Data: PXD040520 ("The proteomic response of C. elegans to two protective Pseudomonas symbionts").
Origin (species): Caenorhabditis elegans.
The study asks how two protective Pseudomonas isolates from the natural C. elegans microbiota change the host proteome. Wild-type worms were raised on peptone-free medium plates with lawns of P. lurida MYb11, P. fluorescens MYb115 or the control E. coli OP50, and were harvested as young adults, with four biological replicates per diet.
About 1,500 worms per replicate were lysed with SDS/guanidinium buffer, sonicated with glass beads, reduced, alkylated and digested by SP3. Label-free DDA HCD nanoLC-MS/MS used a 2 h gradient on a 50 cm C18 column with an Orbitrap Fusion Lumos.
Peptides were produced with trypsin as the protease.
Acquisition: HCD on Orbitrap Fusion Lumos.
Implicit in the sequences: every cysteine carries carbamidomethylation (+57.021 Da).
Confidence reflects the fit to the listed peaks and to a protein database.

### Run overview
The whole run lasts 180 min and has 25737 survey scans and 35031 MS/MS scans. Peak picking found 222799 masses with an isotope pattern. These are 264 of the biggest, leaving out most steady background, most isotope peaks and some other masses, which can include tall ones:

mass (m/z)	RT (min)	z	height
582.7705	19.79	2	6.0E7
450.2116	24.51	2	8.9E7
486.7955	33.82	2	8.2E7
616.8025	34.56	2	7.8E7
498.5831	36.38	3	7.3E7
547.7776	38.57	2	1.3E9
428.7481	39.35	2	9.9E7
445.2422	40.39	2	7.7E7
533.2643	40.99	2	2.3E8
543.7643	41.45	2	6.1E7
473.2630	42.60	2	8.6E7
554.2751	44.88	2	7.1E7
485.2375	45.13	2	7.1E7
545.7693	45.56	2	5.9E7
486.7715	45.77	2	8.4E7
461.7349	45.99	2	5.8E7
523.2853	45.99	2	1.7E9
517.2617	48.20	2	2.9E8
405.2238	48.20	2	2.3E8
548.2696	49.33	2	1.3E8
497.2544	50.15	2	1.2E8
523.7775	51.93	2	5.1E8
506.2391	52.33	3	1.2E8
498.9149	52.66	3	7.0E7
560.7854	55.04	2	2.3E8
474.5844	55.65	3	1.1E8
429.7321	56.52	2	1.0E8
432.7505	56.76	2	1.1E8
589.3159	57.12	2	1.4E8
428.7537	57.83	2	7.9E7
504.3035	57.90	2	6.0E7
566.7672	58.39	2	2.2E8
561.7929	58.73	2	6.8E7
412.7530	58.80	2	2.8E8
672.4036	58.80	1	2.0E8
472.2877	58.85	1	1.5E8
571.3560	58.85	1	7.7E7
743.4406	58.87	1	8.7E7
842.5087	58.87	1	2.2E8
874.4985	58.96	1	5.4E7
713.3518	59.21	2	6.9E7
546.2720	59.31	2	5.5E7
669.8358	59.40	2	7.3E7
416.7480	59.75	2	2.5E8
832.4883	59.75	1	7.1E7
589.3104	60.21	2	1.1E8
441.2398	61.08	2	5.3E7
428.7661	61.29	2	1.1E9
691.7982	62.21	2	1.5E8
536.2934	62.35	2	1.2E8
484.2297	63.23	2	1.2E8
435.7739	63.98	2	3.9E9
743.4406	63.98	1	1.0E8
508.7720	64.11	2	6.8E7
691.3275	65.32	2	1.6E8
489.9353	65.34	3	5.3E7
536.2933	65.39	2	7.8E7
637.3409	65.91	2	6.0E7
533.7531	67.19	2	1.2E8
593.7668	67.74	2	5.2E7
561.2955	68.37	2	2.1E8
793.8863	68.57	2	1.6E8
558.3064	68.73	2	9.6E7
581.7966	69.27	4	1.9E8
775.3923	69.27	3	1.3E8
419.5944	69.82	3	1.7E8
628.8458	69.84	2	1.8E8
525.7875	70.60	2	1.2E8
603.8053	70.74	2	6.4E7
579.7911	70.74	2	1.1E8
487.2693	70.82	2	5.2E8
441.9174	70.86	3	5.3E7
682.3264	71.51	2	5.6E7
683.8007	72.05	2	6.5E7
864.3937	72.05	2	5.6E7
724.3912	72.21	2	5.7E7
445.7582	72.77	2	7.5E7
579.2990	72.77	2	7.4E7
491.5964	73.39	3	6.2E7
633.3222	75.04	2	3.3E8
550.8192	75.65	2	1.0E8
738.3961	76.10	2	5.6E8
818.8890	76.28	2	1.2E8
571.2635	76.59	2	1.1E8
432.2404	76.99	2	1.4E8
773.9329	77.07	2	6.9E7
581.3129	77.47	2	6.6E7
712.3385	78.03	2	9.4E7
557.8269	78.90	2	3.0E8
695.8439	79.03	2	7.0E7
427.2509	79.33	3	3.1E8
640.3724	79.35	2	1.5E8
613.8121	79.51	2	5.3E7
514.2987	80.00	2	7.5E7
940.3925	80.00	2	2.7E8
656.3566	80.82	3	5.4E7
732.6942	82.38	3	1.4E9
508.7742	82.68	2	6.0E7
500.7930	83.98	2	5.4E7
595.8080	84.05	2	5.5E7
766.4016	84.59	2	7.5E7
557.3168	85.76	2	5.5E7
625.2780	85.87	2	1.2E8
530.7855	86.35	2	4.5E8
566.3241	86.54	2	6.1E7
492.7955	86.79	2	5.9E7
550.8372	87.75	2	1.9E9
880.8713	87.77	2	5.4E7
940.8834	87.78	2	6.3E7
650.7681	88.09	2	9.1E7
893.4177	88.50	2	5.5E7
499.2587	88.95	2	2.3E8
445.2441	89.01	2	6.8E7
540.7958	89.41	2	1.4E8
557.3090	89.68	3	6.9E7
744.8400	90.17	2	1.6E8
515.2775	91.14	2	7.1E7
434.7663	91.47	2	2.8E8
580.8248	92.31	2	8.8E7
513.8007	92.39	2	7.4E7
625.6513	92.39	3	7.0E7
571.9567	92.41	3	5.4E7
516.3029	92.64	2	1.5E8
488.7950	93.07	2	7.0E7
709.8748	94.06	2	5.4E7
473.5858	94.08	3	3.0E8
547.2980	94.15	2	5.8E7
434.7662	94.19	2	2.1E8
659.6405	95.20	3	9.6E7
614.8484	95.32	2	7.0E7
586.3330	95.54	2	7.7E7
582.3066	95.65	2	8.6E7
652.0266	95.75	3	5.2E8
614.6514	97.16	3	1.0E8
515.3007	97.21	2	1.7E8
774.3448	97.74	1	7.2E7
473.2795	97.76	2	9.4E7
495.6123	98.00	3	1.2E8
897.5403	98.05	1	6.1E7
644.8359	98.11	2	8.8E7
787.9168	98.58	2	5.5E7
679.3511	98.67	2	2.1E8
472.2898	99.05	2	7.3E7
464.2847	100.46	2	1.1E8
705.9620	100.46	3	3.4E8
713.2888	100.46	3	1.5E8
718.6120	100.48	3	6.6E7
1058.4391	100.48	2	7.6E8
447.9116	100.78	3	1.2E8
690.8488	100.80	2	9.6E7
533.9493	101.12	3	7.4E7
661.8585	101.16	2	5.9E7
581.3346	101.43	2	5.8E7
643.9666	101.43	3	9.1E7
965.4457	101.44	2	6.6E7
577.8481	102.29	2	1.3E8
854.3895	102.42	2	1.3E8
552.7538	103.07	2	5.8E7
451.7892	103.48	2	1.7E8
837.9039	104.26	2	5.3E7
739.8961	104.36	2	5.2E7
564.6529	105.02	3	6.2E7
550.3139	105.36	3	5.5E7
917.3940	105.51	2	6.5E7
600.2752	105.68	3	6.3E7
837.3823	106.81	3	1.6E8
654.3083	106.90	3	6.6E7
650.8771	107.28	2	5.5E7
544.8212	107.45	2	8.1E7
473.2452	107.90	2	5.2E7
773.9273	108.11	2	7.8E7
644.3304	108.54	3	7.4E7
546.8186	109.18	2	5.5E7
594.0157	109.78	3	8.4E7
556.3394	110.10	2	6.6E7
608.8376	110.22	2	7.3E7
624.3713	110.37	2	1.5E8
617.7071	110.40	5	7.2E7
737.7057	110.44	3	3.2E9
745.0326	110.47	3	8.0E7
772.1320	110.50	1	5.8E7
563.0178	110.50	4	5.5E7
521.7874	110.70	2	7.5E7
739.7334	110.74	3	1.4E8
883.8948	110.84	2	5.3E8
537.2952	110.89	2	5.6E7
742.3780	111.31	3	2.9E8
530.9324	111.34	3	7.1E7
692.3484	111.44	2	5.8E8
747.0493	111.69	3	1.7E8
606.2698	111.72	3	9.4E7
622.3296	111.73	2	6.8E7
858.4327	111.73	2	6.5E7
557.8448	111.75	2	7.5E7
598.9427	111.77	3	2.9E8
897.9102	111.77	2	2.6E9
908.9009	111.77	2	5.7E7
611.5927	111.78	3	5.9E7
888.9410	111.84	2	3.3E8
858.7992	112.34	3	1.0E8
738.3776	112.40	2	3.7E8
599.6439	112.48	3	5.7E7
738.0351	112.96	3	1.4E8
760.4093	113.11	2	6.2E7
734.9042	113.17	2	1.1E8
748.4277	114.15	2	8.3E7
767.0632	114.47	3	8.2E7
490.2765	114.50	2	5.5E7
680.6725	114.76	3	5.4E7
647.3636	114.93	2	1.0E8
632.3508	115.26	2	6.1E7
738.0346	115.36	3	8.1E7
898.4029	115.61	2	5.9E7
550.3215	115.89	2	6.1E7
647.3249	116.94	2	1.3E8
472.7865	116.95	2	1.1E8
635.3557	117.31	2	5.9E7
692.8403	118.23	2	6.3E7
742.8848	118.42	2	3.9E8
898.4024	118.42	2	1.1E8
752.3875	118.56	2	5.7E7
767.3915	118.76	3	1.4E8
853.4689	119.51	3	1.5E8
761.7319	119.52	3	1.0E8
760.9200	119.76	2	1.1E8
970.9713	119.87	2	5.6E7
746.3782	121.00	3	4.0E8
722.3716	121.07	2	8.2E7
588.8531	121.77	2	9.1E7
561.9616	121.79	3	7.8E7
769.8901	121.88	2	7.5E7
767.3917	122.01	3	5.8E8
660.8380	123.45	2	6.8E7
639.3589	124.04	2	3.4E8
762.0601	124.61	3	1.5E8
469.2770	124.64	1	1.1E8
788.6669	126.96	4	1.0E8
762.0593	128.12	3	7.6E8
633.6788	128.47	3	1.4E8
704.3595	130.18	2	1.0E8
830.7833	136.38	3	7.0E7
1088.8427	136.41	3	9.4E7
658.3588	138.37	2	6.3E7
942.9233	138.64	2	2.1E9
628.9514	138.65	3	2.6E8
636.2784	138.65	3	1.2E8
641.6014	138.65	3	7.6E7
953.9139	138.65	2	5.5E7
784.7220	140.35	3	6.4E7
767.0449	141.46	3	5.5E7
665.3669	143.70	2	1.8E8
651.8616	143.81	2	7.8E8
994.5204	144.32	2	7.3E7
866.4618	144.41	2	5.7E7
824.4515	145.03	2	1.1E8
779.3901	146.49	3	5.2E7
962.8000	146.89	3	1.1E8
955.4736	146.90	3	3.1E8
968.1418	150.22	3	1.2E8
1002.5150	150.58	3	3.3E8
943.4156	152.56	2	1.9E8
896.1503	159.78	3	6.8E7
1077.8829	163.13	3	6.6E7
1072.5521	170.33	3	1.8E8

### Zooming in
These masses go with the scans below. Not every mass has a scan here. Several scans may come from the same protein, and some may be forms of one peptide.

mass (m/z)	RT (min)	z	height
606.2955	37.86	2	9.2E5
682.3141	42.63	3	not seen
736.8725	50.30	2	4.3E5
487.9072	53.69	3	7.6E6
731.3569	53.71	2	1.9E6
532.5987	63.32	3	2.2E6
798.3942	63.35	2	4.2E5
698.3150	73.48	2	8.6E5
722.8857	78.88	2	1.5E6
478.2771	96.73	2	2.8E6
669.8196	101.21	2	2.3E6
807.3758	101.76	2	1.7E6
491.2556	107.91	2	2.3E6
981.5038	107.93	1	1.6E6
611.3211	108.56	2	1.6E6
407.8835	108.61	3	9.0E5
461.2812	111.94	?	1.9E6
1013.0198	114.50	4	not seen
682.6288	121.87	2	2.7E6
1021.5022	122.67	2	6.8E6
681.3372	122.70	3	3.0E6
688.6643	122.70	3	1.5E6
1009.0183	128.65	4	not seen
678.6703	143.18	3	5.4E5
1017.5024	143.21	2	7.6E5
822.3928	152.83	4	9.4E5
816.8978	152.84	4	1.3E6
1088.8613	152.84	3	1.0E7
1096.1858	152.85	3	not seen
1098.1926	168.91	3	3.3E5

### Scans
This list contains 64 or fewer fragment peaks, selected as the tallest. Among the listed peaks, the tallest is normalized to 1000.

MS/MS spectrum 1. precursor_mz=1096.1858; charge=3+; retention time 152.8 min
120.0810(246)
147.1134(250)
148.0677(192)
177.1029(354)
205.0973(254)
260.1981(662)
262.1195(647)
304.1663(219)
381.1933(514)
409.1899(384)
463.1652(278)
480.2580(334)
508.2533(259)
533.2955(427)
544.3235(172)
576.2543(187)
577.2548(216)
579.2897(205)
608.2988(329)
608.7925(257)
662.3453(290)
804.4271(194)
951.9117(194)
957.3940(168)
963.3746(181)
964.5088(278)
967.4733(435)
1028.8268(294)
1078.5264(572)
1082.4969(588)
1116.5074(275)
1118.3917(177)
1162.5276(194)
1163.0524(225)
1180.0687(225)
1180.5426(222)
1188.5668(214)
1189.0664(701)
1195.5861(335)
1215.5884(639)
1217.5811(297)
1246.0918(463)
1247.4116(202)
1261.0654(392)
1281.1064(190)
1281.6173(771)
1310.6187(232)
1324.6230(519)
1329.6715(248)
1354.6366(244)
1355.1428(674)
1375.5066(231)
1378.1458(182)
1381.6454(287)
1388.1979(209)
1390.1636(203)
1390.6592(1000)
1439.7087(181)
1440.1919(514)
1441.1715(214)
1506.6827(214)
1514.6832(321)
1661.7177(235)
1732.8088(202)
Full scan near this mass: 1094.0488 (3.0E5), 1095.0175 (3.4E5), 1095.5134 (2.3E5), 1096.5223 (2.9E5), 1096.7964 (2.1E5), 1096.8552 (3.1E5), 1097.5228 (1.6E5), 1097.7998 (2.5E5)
Likeliest peptide: GFGFVAFANPEEAETAVQALHDSTIEGTDLK with a sodium ion in place of a proton (+21.982 Da) (unlocalised) - 0.40
Assignments: 147.1134 [y1 +K] | 260.1981 [y2 +L] | 533.2955 [y5 +GTD] | 662.3453 [y6 +E] | 1078.5264 [y10] | 1215.5884 [y11 +H] | 608.2988 [y11²⁺] | 1188.5668 [y22²⁺] | 1281.1064 [y24²⁺ +AN] | 1354.6366 [y25²⁺ +F] | 1390.1636 [y26²⁺ +A] | 1439.7087 [y27²⁺ +V] | 205.0973 [b2 +GF] | 262.1195 [b3 +G] | 409.1899 [b4 +F] | 508.2533 [b5 +V] | 579.2897 [b6 +A] | 1162.5276 [b22²⁺] | 1180.0687 [y22-NH3²⁺] | 1381.6454 [y26-NH3²⁺] | 177.1029 [a2] | 381.1933 [a4] | 304.1663 [int(GFV)] | 120.0810 [immonium F] | 1355.1428 [y25²⁺ iso1]

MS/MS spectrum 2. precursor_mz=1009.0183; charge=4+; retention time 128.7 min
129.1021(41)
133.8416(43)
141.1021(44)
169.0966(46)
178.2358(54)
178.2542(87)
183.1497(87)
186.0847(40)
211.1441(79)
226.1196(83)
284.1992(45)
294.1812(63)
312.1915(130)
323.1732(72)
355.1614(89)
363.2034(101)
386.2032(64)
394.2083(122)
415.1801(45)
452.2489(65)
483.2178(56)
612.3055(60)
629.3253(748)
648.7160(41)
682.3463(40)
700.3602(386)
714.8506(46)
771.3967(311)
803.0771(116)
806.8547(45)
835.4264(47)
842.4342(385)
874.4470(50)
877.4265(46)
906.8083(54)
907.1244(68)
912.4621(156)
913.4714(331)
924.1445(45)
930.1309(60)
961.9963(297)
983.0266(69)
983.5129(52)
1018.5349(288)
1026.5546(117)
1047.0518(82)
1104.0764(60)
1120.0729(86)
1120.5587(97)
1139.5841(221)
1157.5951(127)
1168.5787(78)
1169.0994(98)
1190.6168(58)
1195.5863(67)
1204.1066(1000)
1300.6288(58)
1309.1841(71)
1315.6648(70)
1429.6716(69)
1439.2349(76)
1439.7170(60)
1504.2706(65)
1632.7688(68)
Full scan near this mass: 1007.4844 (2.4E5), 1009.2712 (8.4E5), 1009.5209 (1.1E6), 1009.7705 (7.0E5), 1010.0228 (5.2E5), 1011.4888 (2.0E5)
Likeliest peptide: APPQPYQAYQQRPQGIVIGGQEPLTSAMLAAAAPQEQK - 0.99
Assignments: 629.3253 [y5] | 700.3602 [y6 +A] | 771.3967 [y7 +A] | 386.2032 [y7²⁺] | 842.4342 [y8 +A] | 913.4714 [y9 +A] | 1026.5546 [y10 +L] | 1157.5951 [y11 +M] | 1315.6648 [y13 +SA] | 1190.6168 [y24²⁺] | 169.0966 [b2 +AP] | 394.2083 [b4 +PQ] | 714.8506 [b12²⁺] | 912.4621 [b16²⁺] | 961.9963 [b17²⁺ +V] | 1018.5349 [b18²⁺ +I] | 1047.0518 [b19²⁺ +G] | 1139.5841 [b21²⁺ +GQ] | 1204.1066 [b22²⁺ +E] | 1309.1841 [b24²⁺ +PL] | 1504.2706 [b28²⁺] | 129.1021 [y1-H2O] | 682.3463 [y6-H2O] | 1195.5863 [b22-NH3²⁺] | 141.1021 [a2] | 183.1497 [int(PL-CO)] | 186.0847 [int(QG)] | 211.1441 [int(PL)] | 226.1196 [int(PQ)] | 294.1812 [int(PLT-H2O)] | 312.1915 [int(PLT)] | 323.1732 [int(PPQ)] | 355.1614 [int(QEP)] | 483.2178 [int(PQEQ)]

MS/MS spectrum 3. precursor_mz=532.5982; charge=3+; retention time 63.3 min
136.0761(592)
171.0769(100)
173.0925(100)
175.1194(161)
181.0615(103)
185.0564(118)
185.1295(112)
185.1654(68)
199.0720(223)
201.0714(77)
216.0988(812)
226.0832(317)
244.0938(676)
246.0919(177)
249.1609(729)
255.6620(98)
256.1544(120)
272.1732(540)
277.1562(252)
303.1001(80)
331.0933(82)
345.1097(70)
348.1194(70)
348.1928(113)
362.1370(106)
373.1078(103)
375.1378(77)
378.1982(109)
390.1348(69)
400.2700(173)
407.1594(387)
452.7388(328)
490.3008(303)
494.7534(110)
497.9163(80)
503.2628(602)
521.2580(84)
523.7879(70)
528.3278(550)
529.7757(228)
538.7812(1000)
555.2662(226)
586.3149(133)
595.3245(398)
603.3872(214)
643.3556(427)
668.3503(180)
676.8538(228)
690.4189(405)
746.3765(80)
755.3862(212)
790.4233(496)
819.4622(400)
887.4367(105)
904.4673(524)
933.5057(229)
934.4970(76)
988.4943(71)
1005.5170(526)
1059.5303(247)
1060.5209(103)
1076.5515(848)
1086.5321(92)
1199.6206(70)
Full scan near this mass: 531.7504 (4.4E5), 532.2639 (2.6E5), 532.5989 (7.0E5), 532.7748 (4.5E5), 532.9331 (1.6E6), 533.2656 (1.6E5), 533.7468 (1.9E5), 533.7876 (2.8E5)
Likeliest peptide: NEYIATNFDQKPR - 0.99
Assignments: 175.1194 [y1 +R] | 272.1732 [y2 +P] | 400.2700 [y3 +K] | 528.3278 [y4 +Q] | 643.3556 [y5 +D] | 790.4233 [y6 +F] | 904.4673 [y7 +N] | 452.7388 [y7²⁺] | 1005.5170 [y8 +T] | 503.2628 [y8²⁺] | 1076.5515 [y9 +A] | 538.7812 [y9²⁺] | 595.3245 [y10²⁺ +I] | 676.8538 [y11²⁺ +Y] | 244.0938 [b2 +NE] | 407.1594 [b3 +Y] | 256.1544 [y4-NH3²⁺] | 887.4367 [y7-NH3] | 988.4943 [y8-NH3] | 494.7534 [y8-NH3²⁺] | 1059.5303 [y9-NH3] | 529.7757 [y9-H2O²⁺] | 586.3149 [y10-H2O²⁺] | 668.3503 [y11-NH3²⁺] | 226.0832 [b2-H2O] | 390.1348 [b3-NH3] | 216.0988 [a2] | 173.0925 [int(AT)] | 185.1295 [int(IA)] | 249.1609 [int(YI-CO)] | 277.1562 [int(YI)] | 348.1928 [int(YIA)] | 136.0761 [immonium Y]

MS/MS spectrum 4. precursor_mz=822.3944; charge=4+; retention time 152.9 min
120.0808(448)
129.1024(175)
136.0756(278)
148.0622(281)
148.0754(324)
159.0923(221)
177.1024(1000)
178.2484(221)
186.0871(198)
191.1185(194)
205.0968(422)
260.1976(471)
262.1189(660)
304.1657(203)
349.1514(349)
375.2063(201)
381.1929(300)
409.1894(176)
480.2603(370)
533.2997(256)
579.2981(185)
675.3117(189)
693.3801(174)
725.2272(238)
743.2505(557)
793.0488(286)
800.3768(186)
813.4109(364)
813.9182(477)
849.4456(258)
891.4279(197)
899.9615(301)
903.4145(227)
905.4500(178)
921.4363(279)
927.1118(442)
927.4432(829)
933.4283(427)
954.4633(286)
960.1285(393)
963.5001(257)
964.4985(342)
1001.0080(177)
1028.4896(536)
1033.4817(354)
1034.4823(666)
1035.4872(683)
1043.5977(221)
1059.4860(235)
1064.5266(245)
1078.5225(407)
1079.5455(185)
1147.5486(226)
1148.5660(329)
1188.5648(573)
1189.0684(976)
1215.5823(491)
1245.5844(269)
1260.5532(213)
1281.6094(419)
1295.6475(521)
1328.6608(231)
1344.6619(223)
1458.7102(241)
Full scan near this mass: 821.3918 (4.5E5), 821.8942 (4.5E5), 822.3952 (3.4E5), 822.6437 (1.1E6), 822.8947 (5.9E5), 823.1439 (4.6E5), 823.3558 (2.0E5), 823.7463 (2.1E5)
Likeliest peptide: GFGFVAFANPEEAETAVQALHDSTIEGTDLK with a sodium ion in place of a proton (+21.982 Da) (unlocalised) - 0.90
Assignments: 260.1976 [y2 +LK] | 533.2997 [y5 +GTD] | 963.5001 [y9] | 1078.5225 [y10 +D] | 1215.5823 [y11 +H] | 1328.6608 [y12 +L] | 813.9182 [y15²⁺ +VQA] | 849.4456 [y16²⁺ +A] | 899.9615 [y17²⁺ +T] | 964.4985 [y18²⁺ +E] | 1064.5266 [y20²⁺ +EA] | 1188.5648 [y22²⁺ +PE(+21.98)] | 1245.5844 [y23²⁺ +N] | 903.4145 [y25³⁺ +FA] | 927.1118 [y26³⁺ +A] | 960.1285 [y27³⁺ +V] | 205.0968 [b2 +GF] | 262.1189 [b3 +G] | 409.1894 [b4 +F] | 579.2981 [b6 +VA] | 129.1024 [y1-H2O] | 177.1024 [a2] | 381.1929 [a4] | 304.1657 [int(GFV)] | 120.0808 [immonium F] | 927.4432 [y26³⁺ iso1] | 1189.0684 [y22²⁺ iso1]

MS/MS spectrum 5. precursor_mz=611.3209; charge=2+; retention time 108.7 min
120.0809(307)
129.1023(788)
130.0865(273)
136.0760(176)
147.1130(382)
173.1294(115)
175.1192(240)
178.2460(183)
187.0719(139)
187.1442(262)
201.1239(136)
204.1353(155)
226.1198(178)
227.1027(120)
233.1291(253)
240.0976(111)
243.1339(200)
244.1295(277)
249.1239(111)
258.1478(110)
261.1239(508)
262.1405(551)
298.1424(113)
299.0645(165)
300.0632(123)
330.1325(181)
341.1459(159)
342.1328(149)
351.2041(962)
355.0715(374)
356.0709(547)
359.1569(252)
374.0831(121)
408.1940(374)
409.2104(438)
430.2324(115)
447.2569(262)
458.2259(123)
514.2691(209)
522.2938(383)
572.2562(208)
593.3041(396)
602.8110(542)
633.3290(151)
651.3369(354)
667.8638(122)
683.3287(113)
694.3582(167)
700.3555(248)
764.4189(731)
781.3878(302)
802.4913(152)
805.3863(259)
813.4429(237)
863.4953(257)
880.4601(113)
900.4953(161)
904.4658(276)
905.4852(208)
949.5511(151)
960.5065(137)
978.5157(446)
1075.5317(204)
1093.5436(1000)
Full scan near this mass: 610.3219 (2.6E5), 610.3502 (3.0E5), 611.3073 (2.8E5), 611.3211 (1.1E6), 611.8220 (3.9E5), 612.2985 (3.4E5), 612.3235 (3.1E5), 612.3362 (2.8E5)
Likeliest peptide: KDDVLELFDK - 0.99
Assignments: 147.1130 [y1 +K] | 262.1405 [y2 +D] | 409.2104 [y3 +F] | 522.2938 [y4 +L] | 651.3369 [y5 +E] | 764.4189 [y6 +L] | 863.4953 [y7 +V] | 978.5157 [y8 +D] | 1093.5436 [y9 +D] | 244.1295 [b2 +KD] | 359.1569 [b3 +D] | 458.2259 [b4 +V] | 700.3555 [b6 +LE] | 813.4429 [b7 +L] | 960.5065 [b8 +F] | 1075.5317 [b9 +D] | 129.1023 [y1-H2O] | 130.0865 [y1-NH3] | 633.3290 [y5-H2O] | 226.1198 [b2-H2O] | 227.1027 [b2-NH3] | 341.1459 [b3-H2O] | 342.1328 [b3-NH3] | 683.3287 [b6-NH3] | 430.2324 [a4] | 602.8110 [precursor-NH3²⁺] | 243.1339 [int(LE)] | 330.1325 [int(DDV)] | 120.0809 [immonium F]

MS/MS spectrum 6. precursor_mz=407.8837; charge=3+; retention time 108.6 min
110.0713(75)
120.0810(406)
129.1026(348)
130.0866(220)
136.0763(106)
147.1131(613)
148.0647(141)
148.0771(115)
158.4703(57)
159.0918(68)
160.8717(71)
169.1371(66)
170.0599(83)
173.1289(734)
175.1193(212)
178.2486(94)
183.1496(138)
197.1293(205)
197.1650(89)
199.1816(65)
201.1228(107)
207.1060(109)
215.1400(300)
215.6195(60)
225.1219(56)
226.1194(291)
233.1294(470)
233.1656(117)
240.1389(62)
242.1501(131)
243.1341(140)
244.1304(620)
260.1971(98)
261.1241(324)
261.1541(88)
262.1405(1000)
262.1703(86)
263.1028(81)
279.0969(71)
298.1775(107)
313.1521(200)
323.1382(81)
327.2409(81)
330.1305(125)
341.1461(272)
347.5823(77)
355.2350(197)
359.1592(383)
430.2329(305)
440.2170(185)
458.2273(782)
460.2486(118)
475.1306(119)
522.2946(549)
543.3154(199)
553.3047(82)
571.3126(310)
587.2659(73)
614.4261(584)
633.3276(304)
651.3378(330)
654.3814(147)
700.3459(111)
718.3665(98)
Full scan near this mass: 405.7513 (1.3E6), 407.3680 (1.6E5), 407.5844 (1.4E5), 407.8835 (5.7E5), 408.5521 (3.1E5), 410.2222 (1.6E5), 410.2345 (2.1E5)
Same neutral mass as scan 5, at another charge and at about the same time. Shared peaks include scan 5's b2, b3, b4, y1, y2, y4 and y5.
Likeliest peptide: KDDVLELFDK - 0.99
Assignments: 147.1131 [y1 +K] | 262.1405 [y2 +D] | 522.2946 [y4 +LF] | 651.3378 [y5 +E] | 244.1304 [b2 +KD] | 359.1592 [b3 +D] | 458.2273 [b4 +V] | 571.3126 [b5 +L] | 129.1026 [y1-H2O] | 130.0866 [y1-NH3] | 633.3276 [y5-H2O] | 226.1194 [b2-H2O] | 341.1461 [b3-H2O] | 440.2170 [b4-H2O] | 553.3047 [b5-H2O] | 430.2329 [a4] | 543.3154 [a5] | 215.1400 [int(LE-CO)] | 243.1341 [int(LE)] | 263.1028 [int(FD)] | 330.1305 [int(DDV)] | 120.0810 [immonium F]

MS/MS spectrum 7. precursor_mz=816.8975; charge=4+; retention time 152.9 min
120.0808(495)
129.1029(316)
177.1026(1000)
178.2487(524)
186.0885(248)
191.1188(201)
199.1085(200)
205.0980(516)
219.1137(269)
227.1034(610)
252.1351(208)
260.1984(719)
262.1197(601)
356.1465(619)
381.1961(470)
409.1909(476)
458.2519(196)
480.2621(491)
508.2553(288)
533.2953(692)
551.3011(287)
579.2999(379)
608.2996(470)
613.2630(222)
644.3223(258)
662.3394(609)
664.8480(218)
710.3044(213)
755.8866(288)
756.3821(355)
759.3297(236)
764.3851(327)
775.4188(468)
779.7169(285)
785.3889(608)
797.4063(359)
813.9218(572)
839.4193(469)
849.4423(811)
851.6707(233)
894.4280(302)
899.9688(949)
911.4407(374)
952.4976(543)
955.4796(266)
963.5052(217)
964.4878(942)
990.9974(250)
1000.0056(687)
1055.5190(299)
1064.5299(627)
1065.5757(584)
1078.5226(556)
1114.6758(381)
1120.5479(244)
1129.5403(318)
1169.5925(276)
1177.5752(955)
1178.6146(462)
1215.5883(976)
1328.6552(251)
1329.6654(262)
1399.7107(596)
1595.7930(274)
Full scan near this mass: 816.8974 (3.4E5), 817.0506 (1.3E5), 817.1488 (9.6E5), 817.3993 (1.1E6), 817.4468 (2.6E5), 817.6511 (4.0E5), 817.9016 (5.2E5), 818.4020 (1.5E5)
Compared with scan 4, this peptide measures about 21.99 Da lighter. Shared peaks include scan 4's y9, y10, y11, y15²⁺, y16²⁺, y17²⁺, y18²⁺ and y20²⁺. Moved by the same mass, divided by the ion's charge: that scan's y22²⁺ to 1177.5752.
Likeliest peptide: GFGFVAFANPEEAETAVQALHDSTIEGTDLK - 0.99
Assignments: 260.1984 [y2 +LK] | 533.2953 [y5 +GTD] | 662.3394 [y6 +E] | 775.4188 [y7 +I] | 963.5052 [y9 +ST] | 1078.5226 [y10 +D] | 1215.5883 [y11 +H] | 608.2996 [y11²⁺] | 664.8480 [y12²⁺ +L] | 1399.7107 [y13 +A] | 764.3851 [y14²⁺ +Q] | 813.9218 [y15²⁺ +V] | 849.4423 [y16²⁺ +A] | 899.9688 [y17²⁺ +T] | 964.4878 [y18²⁺ +E] | 1000.0056 [y19²⁺ +A] | 1064.5299 [y20²⁺ +E] | 1177.5752 [y22²⁺ +PE] | 785.3889 [y22³⁺] | 205.0980 [b2 +GF] | 262.1197 [b3 +G] | 409.1909 [b4 +F] | 508.2553 [b5 +V] | 579.2999 [b6 +A] | 797.4063 [b8 +FA] | 911.4407 [b9 +N] | 129.1029 [y1-H2O] | 644.3223 [y6-H2O] | 755.8866 [y14-NH3²⁺] | 955.4796 [y18-H2O²⁺] | 990.9974 [y19-H2O²⁺] | 1055.5190 [y20-H2O²⁺] | 1120.5479 [y21-NH3²⁺] | 894.4280 [b9-NH3] | 177.1026 [a2] | 381.1961 [a4] | 480.2621 [a5] | 551.3011 [a6] | 186.0885 [int(AN)] | 191.1188 [int(AF-CO)] | 199.1085 [int(PE-CO)] | 219.1137 [int(AF)] | 227.1034 [int(PE)] | 356.1465 [int(PEE)] | 120.0808 [immonium F] | 756.3821 [y14-NH3²⁺ iso1]

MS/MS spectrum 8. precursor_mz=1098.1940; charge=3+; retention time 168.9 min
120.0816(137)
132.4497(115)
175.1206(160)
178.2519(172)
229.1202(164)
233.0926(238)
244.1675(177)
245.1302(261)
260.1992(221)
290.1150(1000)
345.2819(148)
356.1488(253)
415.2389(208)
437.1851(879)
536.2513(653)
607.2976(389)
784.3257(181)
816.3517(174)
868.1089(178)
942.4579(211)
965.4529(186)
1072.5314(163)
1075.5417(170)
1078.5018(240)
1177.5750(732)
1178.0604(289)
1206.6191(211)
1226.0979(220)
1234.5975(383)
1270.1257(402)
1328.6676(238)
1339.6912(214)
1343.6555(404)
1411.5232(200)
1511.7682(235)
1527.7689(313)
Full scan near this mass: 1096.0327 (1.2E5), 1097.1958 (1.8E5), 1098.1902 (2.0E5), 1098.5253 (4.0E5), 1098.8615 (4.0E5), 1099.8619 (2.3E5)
Likeliest peptide: (+27.99)-GFGFVAFANPEEAETAVQALHDSTIEGTDLK - 0.40
Assignments: 260.1992 [y2 +LK] | 1328.6676 [y12] | 1527.7689 [y14 +QA] | 1177.5750 [y22²⁺] | 1234.5975 [y23²⁺ +N] | 1270.1257 [y24²⁺ +A] | 1343.6555 [y25²⁺ +F] | 233.0926 [b2 +(+27.99)-GF] | 290.1150 [b3 +G] | 437.1851 [b4 +F] | 536.2513 [b5 +V] | 607.2976 [b6 +A] | 1226.0979 [y23-NH3²⁺] | 229.1202 [int(DL)] | 356.1488 [int(PEE)] | 120.0816 [immonium F]

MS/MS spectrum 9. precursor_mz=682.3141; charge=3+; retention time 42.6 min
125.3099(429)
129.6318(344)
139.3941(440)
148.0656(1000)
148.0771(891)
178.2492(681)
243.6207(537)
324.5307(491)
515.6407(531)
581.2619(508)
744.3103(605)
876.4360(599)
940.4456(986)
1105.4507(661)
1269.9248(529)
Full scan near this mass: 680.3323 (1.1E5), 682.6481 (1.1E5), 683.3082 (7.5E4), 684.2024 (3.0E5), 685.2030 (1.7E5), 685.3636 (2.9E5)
Likeliest peptide: FKGQEGNTNEPVYGTEM(+15.99)K - 0.60
Assignments: 581.2619 [y5] | 744.3103 [y6 +Y] | 940.4456 [y8 +PV]

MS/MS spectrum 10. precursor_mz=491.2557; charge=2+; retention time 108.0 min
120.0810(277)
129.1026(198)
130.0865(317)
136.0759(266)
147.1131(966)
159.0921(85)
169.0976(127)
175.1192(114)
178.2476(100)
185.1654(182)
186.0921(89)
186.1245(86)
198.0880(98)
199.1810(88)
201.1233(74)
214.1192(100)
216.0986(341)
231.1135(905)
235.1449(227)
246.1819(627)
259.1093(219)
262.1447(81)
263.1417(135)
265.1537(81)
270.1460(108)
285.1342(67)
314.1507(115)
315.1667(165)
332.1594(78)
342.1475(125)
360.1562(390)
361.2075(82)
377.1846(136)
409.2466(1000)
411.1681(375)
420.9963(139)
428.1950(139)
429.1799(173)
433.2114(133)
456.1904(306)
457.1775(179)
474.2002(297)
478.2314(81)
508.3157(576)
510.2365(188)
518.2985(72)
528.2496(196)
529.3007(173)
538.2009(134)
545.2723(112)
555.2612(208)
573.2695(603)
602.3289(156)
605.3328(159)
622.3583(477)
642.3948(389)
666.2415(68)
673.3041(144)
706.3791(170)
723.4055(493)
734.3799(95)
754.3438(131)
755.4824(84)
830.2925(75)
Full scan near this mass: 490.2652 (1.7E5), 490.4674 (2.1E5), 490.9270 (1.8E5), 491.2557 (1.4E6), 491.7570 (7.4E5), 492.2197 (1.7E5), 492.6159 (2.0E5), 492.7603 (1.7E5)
Likeliest peptide: (-17.03)-QFTNVYVK - 0.99
Assignments: 147.1131 [y1 +K] | 246.1819 [y2 +V] | 409.2466 [y3 +Y] | 508.3157 [y4 +V] | 622.3583 [y5 +N] | 723.4055 [y6 +T] | 259.1093 [b2 +(-17.03)-QF] | 360.1562 [b3 +T] | 474.2002 [b4 +N] | 573.2695 [b5 +V] | 129.1026 [y1-H2O] | 130.0865 [y1-NH3] | 605.3328 [y5-NH3] | 706.3791 [y6-NH3] | 342.1475 [b3-H2O] | 456.1904 [b4-H2O] | 457.1775 [b4-NH3] | 555.2612 [b5-H2O] | 231.1135 [a2] | 332.1594 [a3] | 545.2723 [a5] | 186.1245 [int(NV-CO)] | 198.0880 [int(TN-H2O)] | 214.1192 [int(NV)] | 216.0986 [int(TN)] | 235.1449 [int(VY-CO)] | 263.1417 [int(VY)] | 315.1667 [int(TNV)] | 377.1846 [int(NVY)] | 478.2314 [int(TNVY)] | 120.0810 [immonium F] | 136.0759 [immonium Y]

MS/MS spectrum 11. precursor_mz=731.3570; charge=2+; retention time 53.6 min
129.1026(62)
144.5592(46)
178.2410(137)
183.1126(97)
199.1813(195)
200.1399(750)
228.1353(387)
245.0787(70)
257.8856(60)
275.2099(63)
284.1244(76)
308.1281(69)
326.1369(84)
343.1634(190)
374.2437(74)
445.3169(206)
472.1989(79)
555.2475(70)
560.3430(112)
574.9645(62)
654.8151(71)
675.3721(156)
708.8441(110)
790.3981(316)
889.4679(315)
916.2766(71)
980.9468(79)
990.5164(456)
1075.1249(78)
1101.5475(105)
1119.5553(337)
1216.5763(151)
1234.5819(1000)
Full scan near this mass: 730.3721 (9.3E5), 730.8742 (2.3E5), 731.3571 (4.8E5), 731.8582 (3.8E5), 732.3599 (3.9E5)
Likeliest peptide: NLDETVDDDGLKK - 0.99
Assignments: 275.2099 [y2 +KK] | 445.3169 [y4 +GL] | 560.3430 [y5 +D] | 675.3721 [y6 +D] | 790.3981 [y7 +D] | 889.4679 [y8 +V] | 990.5164 [y9 +T] | 1119.5553 [y10 +E] | 1234.5819 [y11 +D] | 228.1353 [b2 +NL] | 343.1634 [b3 +D] | 129.1026 [y1-H2O] | 1101.5475 [y10-H2O] | 1216.5763 [y11-H2O] | 326.1369 [b3-NH3] | 555.2475 [b5-H2O] | 200.1399 [a2] | 245.0787 [int(DE)]

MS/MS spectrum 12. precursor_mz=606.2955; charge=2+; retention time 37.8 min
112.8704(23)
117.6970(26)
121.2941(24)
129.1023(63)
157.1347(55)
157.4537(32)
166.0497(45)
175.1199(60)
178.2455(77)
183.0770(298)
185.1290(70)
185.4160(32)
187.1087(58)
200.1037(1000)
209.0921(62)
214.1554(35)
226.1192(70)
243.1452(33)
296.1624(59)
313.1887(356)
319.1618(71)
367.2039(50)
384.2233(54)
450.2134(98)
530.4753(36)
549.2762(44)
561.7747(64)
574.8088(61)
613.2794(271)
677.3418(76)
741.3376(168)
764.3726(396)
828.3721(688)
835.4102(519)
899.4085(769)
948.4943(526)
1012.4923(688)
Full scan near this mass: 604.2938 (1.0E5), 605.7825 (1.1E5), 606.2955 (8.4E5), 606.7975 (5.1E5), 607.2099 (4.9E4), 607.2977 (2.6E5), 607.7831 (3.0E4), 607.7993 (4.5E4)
Likeliest peptide: AQLASQYM(+15.99)QR - 0.99
Assignments: 175.1199 [y1 +R] | 450.2134 [y3 +M(+15.99)Q] | 613.2794 [y4 +Y] | 741.3376 [y5 +Q] | 828.3721 [y6 +S] | 899.4085 [y7 +A] | 1012.4923 [y8 +L] | 200.1037 [b2 +AQ] | 313.1887 [b3 +L] | 384.2233 [b4 +A] | 549.2762 [y4-CH4SO] | 677.3418 [y5-CH4SO] | 764.3726 [y6-CH4SO] | 835.4102 [y7-CH4SO] | 948.4943 [y8-CH4SO] | 561.7747 [y9-H2O²⁺] | 183.0770 [b2-NH3] | 296.1624 [b3-NH3] | 157.1347 [int(LA-CO)] | 185.1290 [int(LA)]

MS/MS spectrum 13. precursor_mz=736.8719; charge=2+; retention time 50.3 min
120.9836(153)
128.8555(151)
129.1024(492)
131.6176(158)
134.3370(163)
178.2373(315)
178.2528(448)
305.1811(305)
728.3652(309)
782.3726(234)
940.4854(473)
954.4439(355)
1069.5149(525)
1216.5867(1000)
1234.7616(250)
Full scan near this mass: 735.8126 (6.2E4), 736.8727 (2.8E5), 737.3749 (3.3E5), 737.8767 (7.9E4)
Likeliest peptide: KQFESYGNITSAK - 0.90
Assignments: 305.1811 [y3 +SAK] | 940.4854 [y9] | 1069.5149 [y10 +E] | 1216.5867 [y11 +F] | 954.4439 [b8] | 129.1024 [y1-H2O] | 728.3652 [precursor-NH3²⁺]

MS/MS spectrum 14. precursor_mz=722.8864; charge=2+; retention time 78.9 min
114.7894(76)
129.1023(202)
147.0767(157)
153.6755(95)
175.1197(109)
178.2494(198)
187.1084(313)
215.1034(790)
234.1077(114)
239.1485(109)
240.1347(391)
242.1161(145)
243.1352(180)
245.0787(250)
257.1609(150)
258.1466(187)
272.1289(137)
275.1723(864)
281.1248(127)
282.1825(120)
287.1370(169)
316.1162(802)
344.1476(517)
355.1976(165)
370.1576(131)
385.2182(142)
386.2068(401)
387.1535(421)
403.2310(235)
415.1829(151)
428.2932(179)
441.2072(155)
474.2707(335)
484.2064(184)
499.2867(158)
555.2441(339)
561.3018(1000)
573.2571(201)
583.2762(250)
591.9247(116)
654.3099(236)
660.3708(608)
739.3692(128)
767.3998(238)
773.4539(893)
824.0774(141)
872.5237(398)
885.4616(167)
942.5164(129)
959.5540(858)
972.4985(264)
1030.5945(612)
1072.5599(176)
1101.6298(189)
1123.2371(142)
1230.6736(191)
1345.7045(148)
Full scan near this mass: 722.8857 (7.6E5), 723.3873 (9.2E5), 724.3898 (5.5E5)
Likeliest peptide: VDEAASVLVSAQKQ - 0.99
Assignments: 147.0767 [y1 +Q] | 275.1723 [y2 +K] | 403.2310 [y3 +Q] | 474.2707 [y4 +A] | 561.3018 [y5 +S] | 660.3708 [y6 +V] | 773.4539 [y7 +L] | 872.5237 [y8 +V] | 959.5540 [y9 +S] | 1030.5945 [y10 +A] | 1101.6298 [y11 +A] | 1230.6736 [y12 +E] | 1345.7045 [y13 +D] | 215.1034 [b2 +VD] | 344.1476 [b3 +E] | 415.1829 [b4 +A] | 573.2571 [b6 +AS] | 257.1609 [y2-H2O] | 258.1466 [y2-NH3] | 385.2182 [y3-H2O] | 386.2068 [y3-NH3] | 555.2441 [b6-H2O] | 654.3099 [b7-H2O] | 767.3998 [b8-H2O] | 187.1084 [a2] | 245.0787 [int(DE)] | 287.1370 [int(SAQ)] | 316.1162 [int(DEA)] | 387.1535 [int(DEAA)]

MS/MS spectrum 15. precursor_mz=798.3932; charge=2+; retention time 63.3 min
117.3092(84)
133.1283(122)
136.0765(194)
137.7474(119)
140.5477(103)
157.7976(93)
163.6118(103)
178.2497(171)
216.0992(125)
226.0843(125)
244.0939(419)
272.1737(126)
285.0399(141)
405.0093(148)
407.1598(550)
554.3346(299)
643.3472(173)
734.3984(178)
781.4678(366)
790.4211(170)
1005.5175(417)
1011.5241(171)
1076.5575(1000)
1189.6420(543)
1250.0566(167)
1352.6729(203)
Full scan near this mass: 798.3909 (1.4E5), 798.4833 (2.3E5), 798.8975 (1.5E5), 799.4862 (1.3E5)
Same neutral mass as scan 3, in a different charge state and at about the same time. Recurring here: that scan's b2, b3, y2, y5, y6, y8 and y9.
Likeliest peptide: NEYIATNFDQKPR - 0.99
Assignments: 272.1737 [y2 +PR] | 643.3472 [y5 +DQK] | 790.4211 [y6 +F] | 1005.5175 [y8 +TN] | 1076.5575 [y9 +A] | 1189.6420 [y10 +I] | 244.0939 [b2 +NE] | 407.1598 [b3 +Y] | 226.0843 [b2-H2O] | 216.0992 [a2] | 136.0765 [immonium Y]

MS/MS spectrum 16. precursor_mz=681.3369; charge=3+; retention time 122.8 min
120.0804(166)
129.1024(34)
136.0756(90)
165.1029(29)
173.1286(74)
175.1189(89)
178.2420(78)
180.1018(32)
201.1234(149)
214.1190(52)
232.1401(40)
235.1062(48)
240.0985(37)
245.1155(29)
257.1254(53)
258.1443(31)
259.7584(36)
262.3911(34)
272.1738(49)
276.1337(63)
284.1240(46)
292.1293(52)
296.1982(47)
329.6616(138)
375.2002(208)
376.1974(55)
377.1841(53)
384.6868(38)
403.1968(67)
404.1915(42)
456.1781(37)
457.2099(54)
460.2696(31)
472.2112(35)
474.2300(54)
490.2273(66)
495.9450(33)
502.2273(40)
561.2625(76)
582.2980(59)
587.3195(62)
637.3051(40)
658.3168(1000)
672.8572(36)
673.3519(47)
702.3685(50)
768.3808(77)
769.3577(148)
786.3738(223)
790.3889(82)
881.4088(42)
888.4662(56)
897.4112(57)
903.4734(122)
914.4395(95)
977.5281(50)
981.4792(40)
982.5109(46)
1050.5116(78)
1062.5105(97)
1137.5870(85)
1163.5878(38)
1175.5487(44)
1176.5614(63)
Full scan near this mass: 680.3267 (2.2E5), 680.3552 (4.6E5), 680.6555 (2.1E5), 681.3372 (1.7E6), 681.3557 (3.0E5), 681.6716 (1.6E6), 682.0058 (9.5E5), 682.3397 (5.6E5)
Likeliest peptide: LSLGYAYVNFQQPADAER - 0.99
Assignments: 175.1189 [y1 +R] | 375.2002 [y3 +AE] | 490.2273 [y4 +D] | 561.2625 [y5 +A] | 658.3168 [y6 +P] | 329.6616 [y6²⁺] | 786.3738 [y7 +Q] | 914.4395 [y8 +Q] | 1175.5487 [y10 +NF] | 201.1234 [b2 +LS] | 472.2112 [y4-H2O] | 384.6868 [y7-H2O²⁺] | 897.4112 [y8-NH3] | 296.1982 [b3-H2O] | 587.3195 [b6-H2O] | 173.1286 [a2] | 214.1190 [int(VN)] | 235.1062 [int(YA)] | 257.1254 [int(QQ)] | 258.1443 [int(SLG)] | 276.1337 [int(FQ)] | 284.1240 [int(PAD)] | 292.1293 [int(GYA)] | 377.1841 [int(YVN)] | 404.1915 [int(FQQ)] | 120.0804 [immonium F] | 136.0756 [immonium Y] | 1176.5614 [y10 iso1]

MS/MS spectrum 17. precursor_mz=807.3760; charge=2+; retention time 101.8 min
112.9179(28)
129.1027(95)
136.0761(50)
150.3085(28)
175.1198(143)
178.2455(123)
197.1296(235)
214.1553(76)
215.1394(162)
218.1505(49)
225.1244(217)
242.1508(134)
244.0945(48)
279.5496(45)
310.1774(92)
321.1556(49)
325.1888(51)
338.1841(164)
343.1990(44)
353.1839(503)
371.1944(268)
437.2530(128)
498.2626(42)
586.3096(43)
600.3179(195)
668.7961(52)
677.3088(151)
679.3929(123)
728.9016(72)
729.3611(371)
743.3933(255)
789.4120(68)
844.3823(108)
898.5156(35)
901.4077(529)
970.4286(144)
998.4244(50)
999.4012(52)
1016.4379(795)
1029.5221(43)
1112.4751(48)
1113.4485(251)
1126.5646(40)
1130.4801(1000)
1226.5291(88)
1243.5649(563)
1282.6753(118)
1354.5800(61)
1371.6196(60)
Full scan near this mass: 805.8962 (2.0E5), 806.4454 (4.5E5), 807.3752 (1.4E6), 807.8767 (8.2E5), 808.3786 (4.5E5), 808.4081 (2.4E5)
Likeliest peptide: ELQLNN(+0.98)GDEYVYR - 0.99
Assignments: 175.1198 [y1 +R] | 338.1841 [y2 +Y] | 437.2530 [y3 +V] | 600.3179 [y4 +Y] | 729.3611 [y5 +E] | 844.3823 [y6 +D] | 901.4077 [y7 +G] | 1016.4379 [y8 +N(+0.98)] | 1130.4801 [y9 +N] | 1243.5649 [y10 +L] | 1371.6196 [y11 +Q] | 371.1944 [b3 +ELQ] | 321.1556 [y2-NH3] | 998.4244 [y8-H2O] | 999.4012 [y8-NH3] | 1112.4751 [y9-H2O] | 1113.4485 [y9-NH3] | 1226.5291 [y10-NH3] | 677.3088 [y11-H2O²⁺] | 225.1244 [b2-H2O] | 353.1839 [b3-H2O] | 215.1394 [a2] | 343.1990 [a3] | 214.1553 [int(LQ-CO)] | 242.1508 [int(LQ)] | 136.0761 [immonium Y]

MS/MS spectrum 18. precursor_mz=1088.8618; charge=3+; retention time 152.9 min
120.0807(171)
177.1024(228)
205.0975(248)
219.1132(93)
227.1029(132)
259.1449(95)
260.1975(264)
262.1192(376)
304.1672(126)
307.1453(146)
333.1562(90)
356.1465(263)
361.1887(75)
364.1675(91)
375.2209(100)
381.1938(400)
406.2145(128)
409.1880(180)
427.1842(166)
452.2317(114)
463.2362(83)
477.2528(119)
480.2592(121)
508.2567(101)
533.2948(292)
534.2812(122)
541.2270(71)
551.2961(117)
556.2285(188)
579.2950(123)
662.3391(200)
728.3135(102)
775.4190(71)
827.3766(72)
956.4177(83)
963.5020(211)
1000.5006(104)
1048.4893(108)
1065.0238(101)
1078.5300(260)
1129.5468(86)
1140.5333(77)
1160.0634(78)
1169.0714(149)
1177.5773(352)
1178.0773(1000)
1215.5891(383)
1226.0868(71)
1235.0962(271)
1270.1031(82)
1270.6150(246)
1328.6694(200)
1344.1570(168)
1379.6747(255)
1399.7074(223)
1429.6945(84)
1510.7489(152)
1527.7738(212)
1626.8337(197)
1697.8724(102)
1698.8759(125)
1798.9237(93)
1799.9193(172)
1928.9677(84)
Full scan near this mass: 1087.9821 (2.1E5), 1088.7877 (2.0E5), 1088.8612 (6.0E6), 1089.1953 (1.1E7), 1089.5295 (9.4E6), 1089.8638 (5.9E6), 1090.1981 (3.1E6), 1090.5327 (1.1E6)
Same neutral mass as scan 7, in a different charge state and at about the same time. The peaks in common include that scan's y5, y6, y7, y9, y10, y11, y13 and y22²⁺.
Likeliest peptide: GFGFVAFANPEEAETAVQALHDSTIEGTDLK - 0.99
Assignments: 260.1975 [y2 +LK] | 375.2209 [y3 +D] | 533.2948 [y5 +GT] | 662.3391 [y6 +E] | 775.4190 [y7 +I] | 963.5020 [y9 +ST] | 1078.5300 [y10 +D] | 1215.5891 [y11 +H] | 1328.6694 [y12 +L] | 1399.7074 [y13 +A] | 1527.7738 [y14 +Q] | 1626.8337 [y15 +V] | 1697.8724 [y16 +A] | 1798.9237 [y17 +T] | 1177.5773 [y22²⁺] | 1270.1031 [y24²⁺ +AN] | 205.0975 [b2 +GF] | 262.1192 [b3 +G] | 409.1880 [b4 +F] | 508.2567 [b5 +V] | 579.2950 [b6 +A] | 1510.7489 [y14-NH3] | 1169.0714 [y22-NH3²⁺] | 1226.0868 [y23-NH3²⁺] | 177.1024 [a2] | 381.1938 [a4] | 480.2592 [a5] | 551.2961 [a6] | 219.1132 [int(AF)] | 227.1029 [int(PE)] | 304.1672 [int(GFV)] | 333.1562 [int(FAN)] | 356.1465 [int(PEE)] | 427.1842 [int(PEEA)] | 556.2285 [int(PEEAE)] | 120.0807 [immonium F] | 1698.8759 [y16 iso1] | 1799.9193 [y17 iso1]

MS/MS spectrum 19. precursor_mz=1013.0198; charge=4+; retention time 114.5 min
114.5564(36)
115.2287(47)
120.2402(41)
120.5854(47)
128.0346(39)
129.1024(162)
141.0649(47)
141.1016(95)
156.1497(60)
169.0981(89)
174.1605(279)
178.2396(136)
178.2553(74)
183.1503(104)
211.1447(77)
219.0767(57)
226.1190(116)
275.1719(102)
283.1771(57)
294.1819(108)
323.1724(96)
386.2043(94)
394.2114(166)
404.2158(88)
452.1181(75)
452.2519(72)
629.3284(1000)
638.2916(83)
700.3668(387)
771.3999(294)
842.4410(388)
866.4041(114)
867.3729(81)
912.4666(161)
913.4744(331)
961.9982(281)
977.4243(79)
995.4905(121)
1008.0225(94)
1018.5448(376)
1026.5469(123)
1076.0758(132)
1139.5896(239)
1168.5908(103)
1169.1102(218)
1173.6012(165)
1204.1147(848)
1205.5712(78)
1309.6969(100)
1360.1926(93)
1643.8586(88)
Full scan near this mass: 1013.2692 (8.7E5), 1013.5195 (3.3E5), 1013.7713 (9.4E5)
Against scan 2, the neutral mass is about 16.01 Da heavier. The peaks in common include scan 2's b21²⁺, b22²⁺, y5, y6, y7, y7²⁺, y8 and y9. Shifted by that mass: that scan's y11 to 1173.6012.
Likeliest peptide: APPQPYQAYQQRPQGIVIGGQEPLTSAM(+15.99)LAAAAPQEQK - 0.90
Assignments: 275.1719 [y2 +QK] | 404.2158 [y3 +E] | 629.3284 [y5 +PQ] | 700.3668 [y6 +A] | 771.3999 [y7 +A] | 386.2043 [y7²⁺] | 842.4410 [y8 +A] | 913.4744 [y9 +A] | 1173.6012 [y11 +M(+15.99)L] | 169.0981 [b2 +AP] | 394.2114 [b4 +PQ] | 912.4666 [b16²⁺] | 961.9982 [b17²⁺ +V] | 1018.5448 [b18²⁺ +I] | 1139.5896 [b21²⁺ +GGQ] | 1204.1147 [b22²⁺ +E] | 129.1024 [y1-H2O] | 141.1016 [a2] | 183.1503 [int(PL-CO)] | 211.1447 [int(PL)] | 226.1190 [int(PQ)] | 323.1724 [int(PPQ)]

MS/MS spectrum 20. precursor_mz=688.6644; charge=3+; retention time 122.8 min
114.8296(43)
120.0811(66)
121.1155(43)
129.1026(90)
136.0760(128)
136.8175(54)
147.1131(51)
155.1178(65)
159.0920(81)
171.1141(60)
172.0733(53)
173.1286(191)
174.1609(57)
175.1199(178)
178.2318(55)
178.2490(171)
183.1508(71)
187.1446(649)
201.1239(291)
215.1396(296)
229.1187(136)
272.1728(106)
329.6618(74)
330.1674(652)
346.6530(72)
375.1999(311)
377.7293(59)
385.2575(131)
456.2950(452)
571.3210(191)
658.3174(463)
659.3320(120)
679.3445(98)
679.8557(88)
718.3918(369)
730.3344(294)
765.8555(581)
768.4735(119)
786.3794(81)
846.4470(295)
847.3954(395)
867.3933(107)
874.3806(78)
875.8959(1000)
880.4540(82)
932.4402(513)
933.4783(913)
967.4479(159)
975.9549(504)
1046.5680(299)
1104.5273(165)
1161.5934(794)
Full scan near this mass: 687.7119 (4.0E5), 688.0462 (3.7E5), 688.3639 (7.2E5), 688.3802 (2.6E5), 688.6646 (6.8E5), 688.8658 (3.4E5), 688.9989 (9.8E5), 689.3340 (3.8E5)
Likeliest peptide: unidentified

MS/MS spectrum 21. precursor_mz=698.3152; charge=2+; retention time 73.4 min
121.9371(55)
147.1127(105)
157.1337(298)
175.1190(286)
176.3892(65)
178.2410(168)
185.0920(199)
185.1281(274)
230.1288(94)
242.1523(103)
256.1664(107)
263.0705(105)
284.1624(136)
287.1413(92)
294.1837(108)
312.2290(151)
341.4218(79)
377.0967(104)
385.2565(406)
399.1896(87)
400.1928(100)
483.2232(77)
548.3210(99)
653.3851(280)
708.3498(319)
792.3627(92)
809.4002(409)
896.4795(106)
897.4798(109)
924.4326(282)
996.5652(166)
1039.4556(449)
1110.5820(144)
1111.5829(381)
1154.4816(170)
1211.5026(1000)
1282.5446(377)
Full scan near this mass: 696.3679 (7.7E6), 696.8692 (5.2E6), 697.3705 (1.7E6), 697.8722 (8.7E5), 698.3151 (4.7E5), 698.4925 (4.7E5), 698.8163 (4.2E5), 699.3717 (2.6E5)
Likeliest peptide: LAGDDDTCYPIR - 0.99
Assignments: 175.1190 [y1 +R] | 385.2565 [y3 +PI] | 548.3210 [y4 +Y] | 708.3498 [y5 +C] | 809.4002 [y6 +T] | 924.4326 [y7 +D] | 1039.4556 [y8 +D] | 1154.4816 [y9 +D] | 1211.5026 [y10 +G] | 1282.5446 [y11 +A] | 185.1281 [b2 +LA] | 242.1523 [b3 +G] | 792.3627 [y6-NH3] | 157.1337 [a2]

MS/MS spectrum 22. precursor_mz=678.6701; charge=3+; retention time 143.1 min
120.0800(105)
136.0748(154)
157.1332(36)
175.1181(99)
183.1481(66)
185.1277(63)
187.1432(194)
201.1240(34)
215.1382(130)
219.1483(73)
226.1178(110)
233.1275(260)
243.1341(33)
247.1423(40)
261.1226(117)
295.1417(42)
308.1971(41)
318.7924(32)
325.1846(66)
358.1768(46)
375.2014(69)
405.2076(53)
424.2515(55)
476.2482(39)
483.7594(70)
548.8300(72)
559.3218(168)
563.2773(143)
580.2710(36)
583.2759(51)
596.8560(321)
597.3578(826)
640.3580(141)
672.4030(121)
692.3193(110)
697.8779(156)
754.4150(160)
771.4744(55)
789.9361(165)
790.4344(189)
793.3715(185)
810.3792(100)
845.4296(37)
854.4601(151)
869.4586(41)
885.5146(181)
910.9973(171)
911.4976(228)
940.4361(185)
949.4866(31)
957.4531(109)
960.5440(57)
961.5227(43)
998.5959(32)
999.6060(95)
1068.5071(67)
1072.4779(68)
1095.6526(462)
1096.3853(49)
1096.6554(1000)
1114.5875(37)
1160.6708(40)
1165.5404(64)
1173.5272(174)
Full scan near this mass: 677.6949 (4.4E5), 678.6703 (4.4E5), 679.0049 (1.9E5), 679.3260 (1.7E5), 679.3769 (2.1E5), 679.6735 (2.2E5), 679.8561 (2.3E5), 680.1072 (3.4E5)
Likeliest peptide: FVQFFLSPQFTESATER - 0.99
Assignments: 175.1181 [y1 +R] | 405.2076 [y3 +TE] | 476.2482 [y4 +A] | 563.2773 [y5 +S] | 692.3193 [y6 +E] | 793.3715 [y7 +T] | 940.4361 [y8 +F] | 1068.5071 [y9 +Q] | 1165.5404 [y10 +P] | 583.2759 [y10²⁺] | 247.1423 [b2 +FV] | 375.2014 [b3 +Q] | 869.4586 [b7] | 358.1768 [b3-NH3] | 949.4866 [b8-NH3] | 219.1483 [a2] | 120.0800 [immonium F]

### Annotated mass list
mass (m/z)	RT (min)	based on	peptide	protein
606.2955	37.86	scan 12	AQLASQYM(+15.99)QR	pab-1
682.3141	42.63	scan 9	FKGQEGNTNEPVYGTEM(+15.99)K (uncertain)	Insulin-degrading enzyme (O16249), if the peptide is right
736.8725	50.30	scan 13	KQFESYGNITSAK	pab-1
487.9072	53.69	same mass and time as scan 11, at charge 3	NLDETVDDDGLKK	pab-1
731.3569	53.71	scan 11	NLDETVDDDGLKK	pab-1
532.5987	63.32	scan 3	NEYIATNFDQKPR	Insulin-degrading enzyme (O16249)
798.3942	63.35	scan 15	NEYIATNFDQKPR	Insulin-degrading enzyme (O16249)
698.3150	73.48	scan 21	LAGDDDTCYPIR	ddo-2
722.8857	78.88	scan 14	VDEAASVLVSAQKQ	pab-1
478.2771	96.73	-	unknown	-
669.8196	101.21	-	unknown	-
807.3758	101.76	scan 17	ELQLNN(+0.98)GDEYVYR	Insulin-degrading enzyme (O16249)
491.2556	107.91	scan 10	(-17.03)-QFTNVYVK	pab-1
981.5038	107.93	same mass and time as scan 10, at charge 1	(-17.03)-QFTNVYVK	pab-1
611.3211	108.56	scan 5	KDDVLELFDK	Insulin-degrading enzyme (O16249)
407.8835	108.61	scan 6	KDDVLELFDK	Insulin-degrading enzyme (O16249)
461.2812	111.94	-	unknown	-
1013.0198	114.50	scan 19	APPQPYQAYQQRPQGIVIGGQEPLTSAM(+15.99)LAAAAPQEQK	pab-1
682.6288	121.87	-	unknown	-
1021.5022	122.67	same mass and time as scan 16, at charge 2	LSLGYAYVNFQQPADAER	pab-1
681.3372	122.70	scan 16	LSLGYAYVNFQQPADAER	pab-1
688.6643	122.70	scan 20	unknown	-
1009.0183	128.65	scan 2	APPQPYQAYQQRPQGIVIGGQEPLTSAMLAAAAPQEQK	pab-1
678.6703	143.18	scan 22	FVQFFLSPQFTESATER	Insulin-degrading enzyme (O16249)
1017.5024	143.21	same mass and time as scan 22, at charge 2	FVQFFLSPQFTESATER	Insulin-degrading enzyme (O16249)
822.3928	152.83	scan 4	GFGFVAFANPEEAETAVQALHDSTIEGTDLK, carrying a sodium ion in place of a proton (+21.982 Da) at an undetermined site	pab-1
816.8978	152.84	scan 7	GFGFVAFANPEEAETAVQALHDSTIEGTDLK	pab-1
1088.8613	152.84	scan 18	GFGFVAFANPEEAETAVQALHDSTIEGTDLK	pab-1
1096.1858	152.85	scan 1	GFGFVAFANPEEAETAVQALHDSTIEGTDLK and a sodium ion in place of a proton (+21.982 Da), position not fixed by the fragments (only a guess)	pab-1, if the peptide is right
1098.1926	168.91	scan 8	(+27.99)-GFGFVAFANPEEAETAVQALHDSTIEGTDLK (only a guess)	pab-1, if the peptide is right

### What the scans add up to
- Scans 2, 4, 7, 10, 11, 12, 13, 14, 16, 18 and 19: 8 peptides of Polyadenylate-binding protein (pab-1, Q9U302). These scans cover residues 71-88, 211-218, 253-283, 323-347, 400-409, 546-583 and 633-646 of its 646 residues. Scans 1 and 8 may belong here too.
- Scans 3, 5, 6, 15, 17 and 22: 4 peptides of Insulin-degrading enzyme (CELE_F44E7.4, O16249). These scans cover residues 186-202, 553-565, 810-822 and 975-984 of its 1067 residues. Scan 9 may belong here too.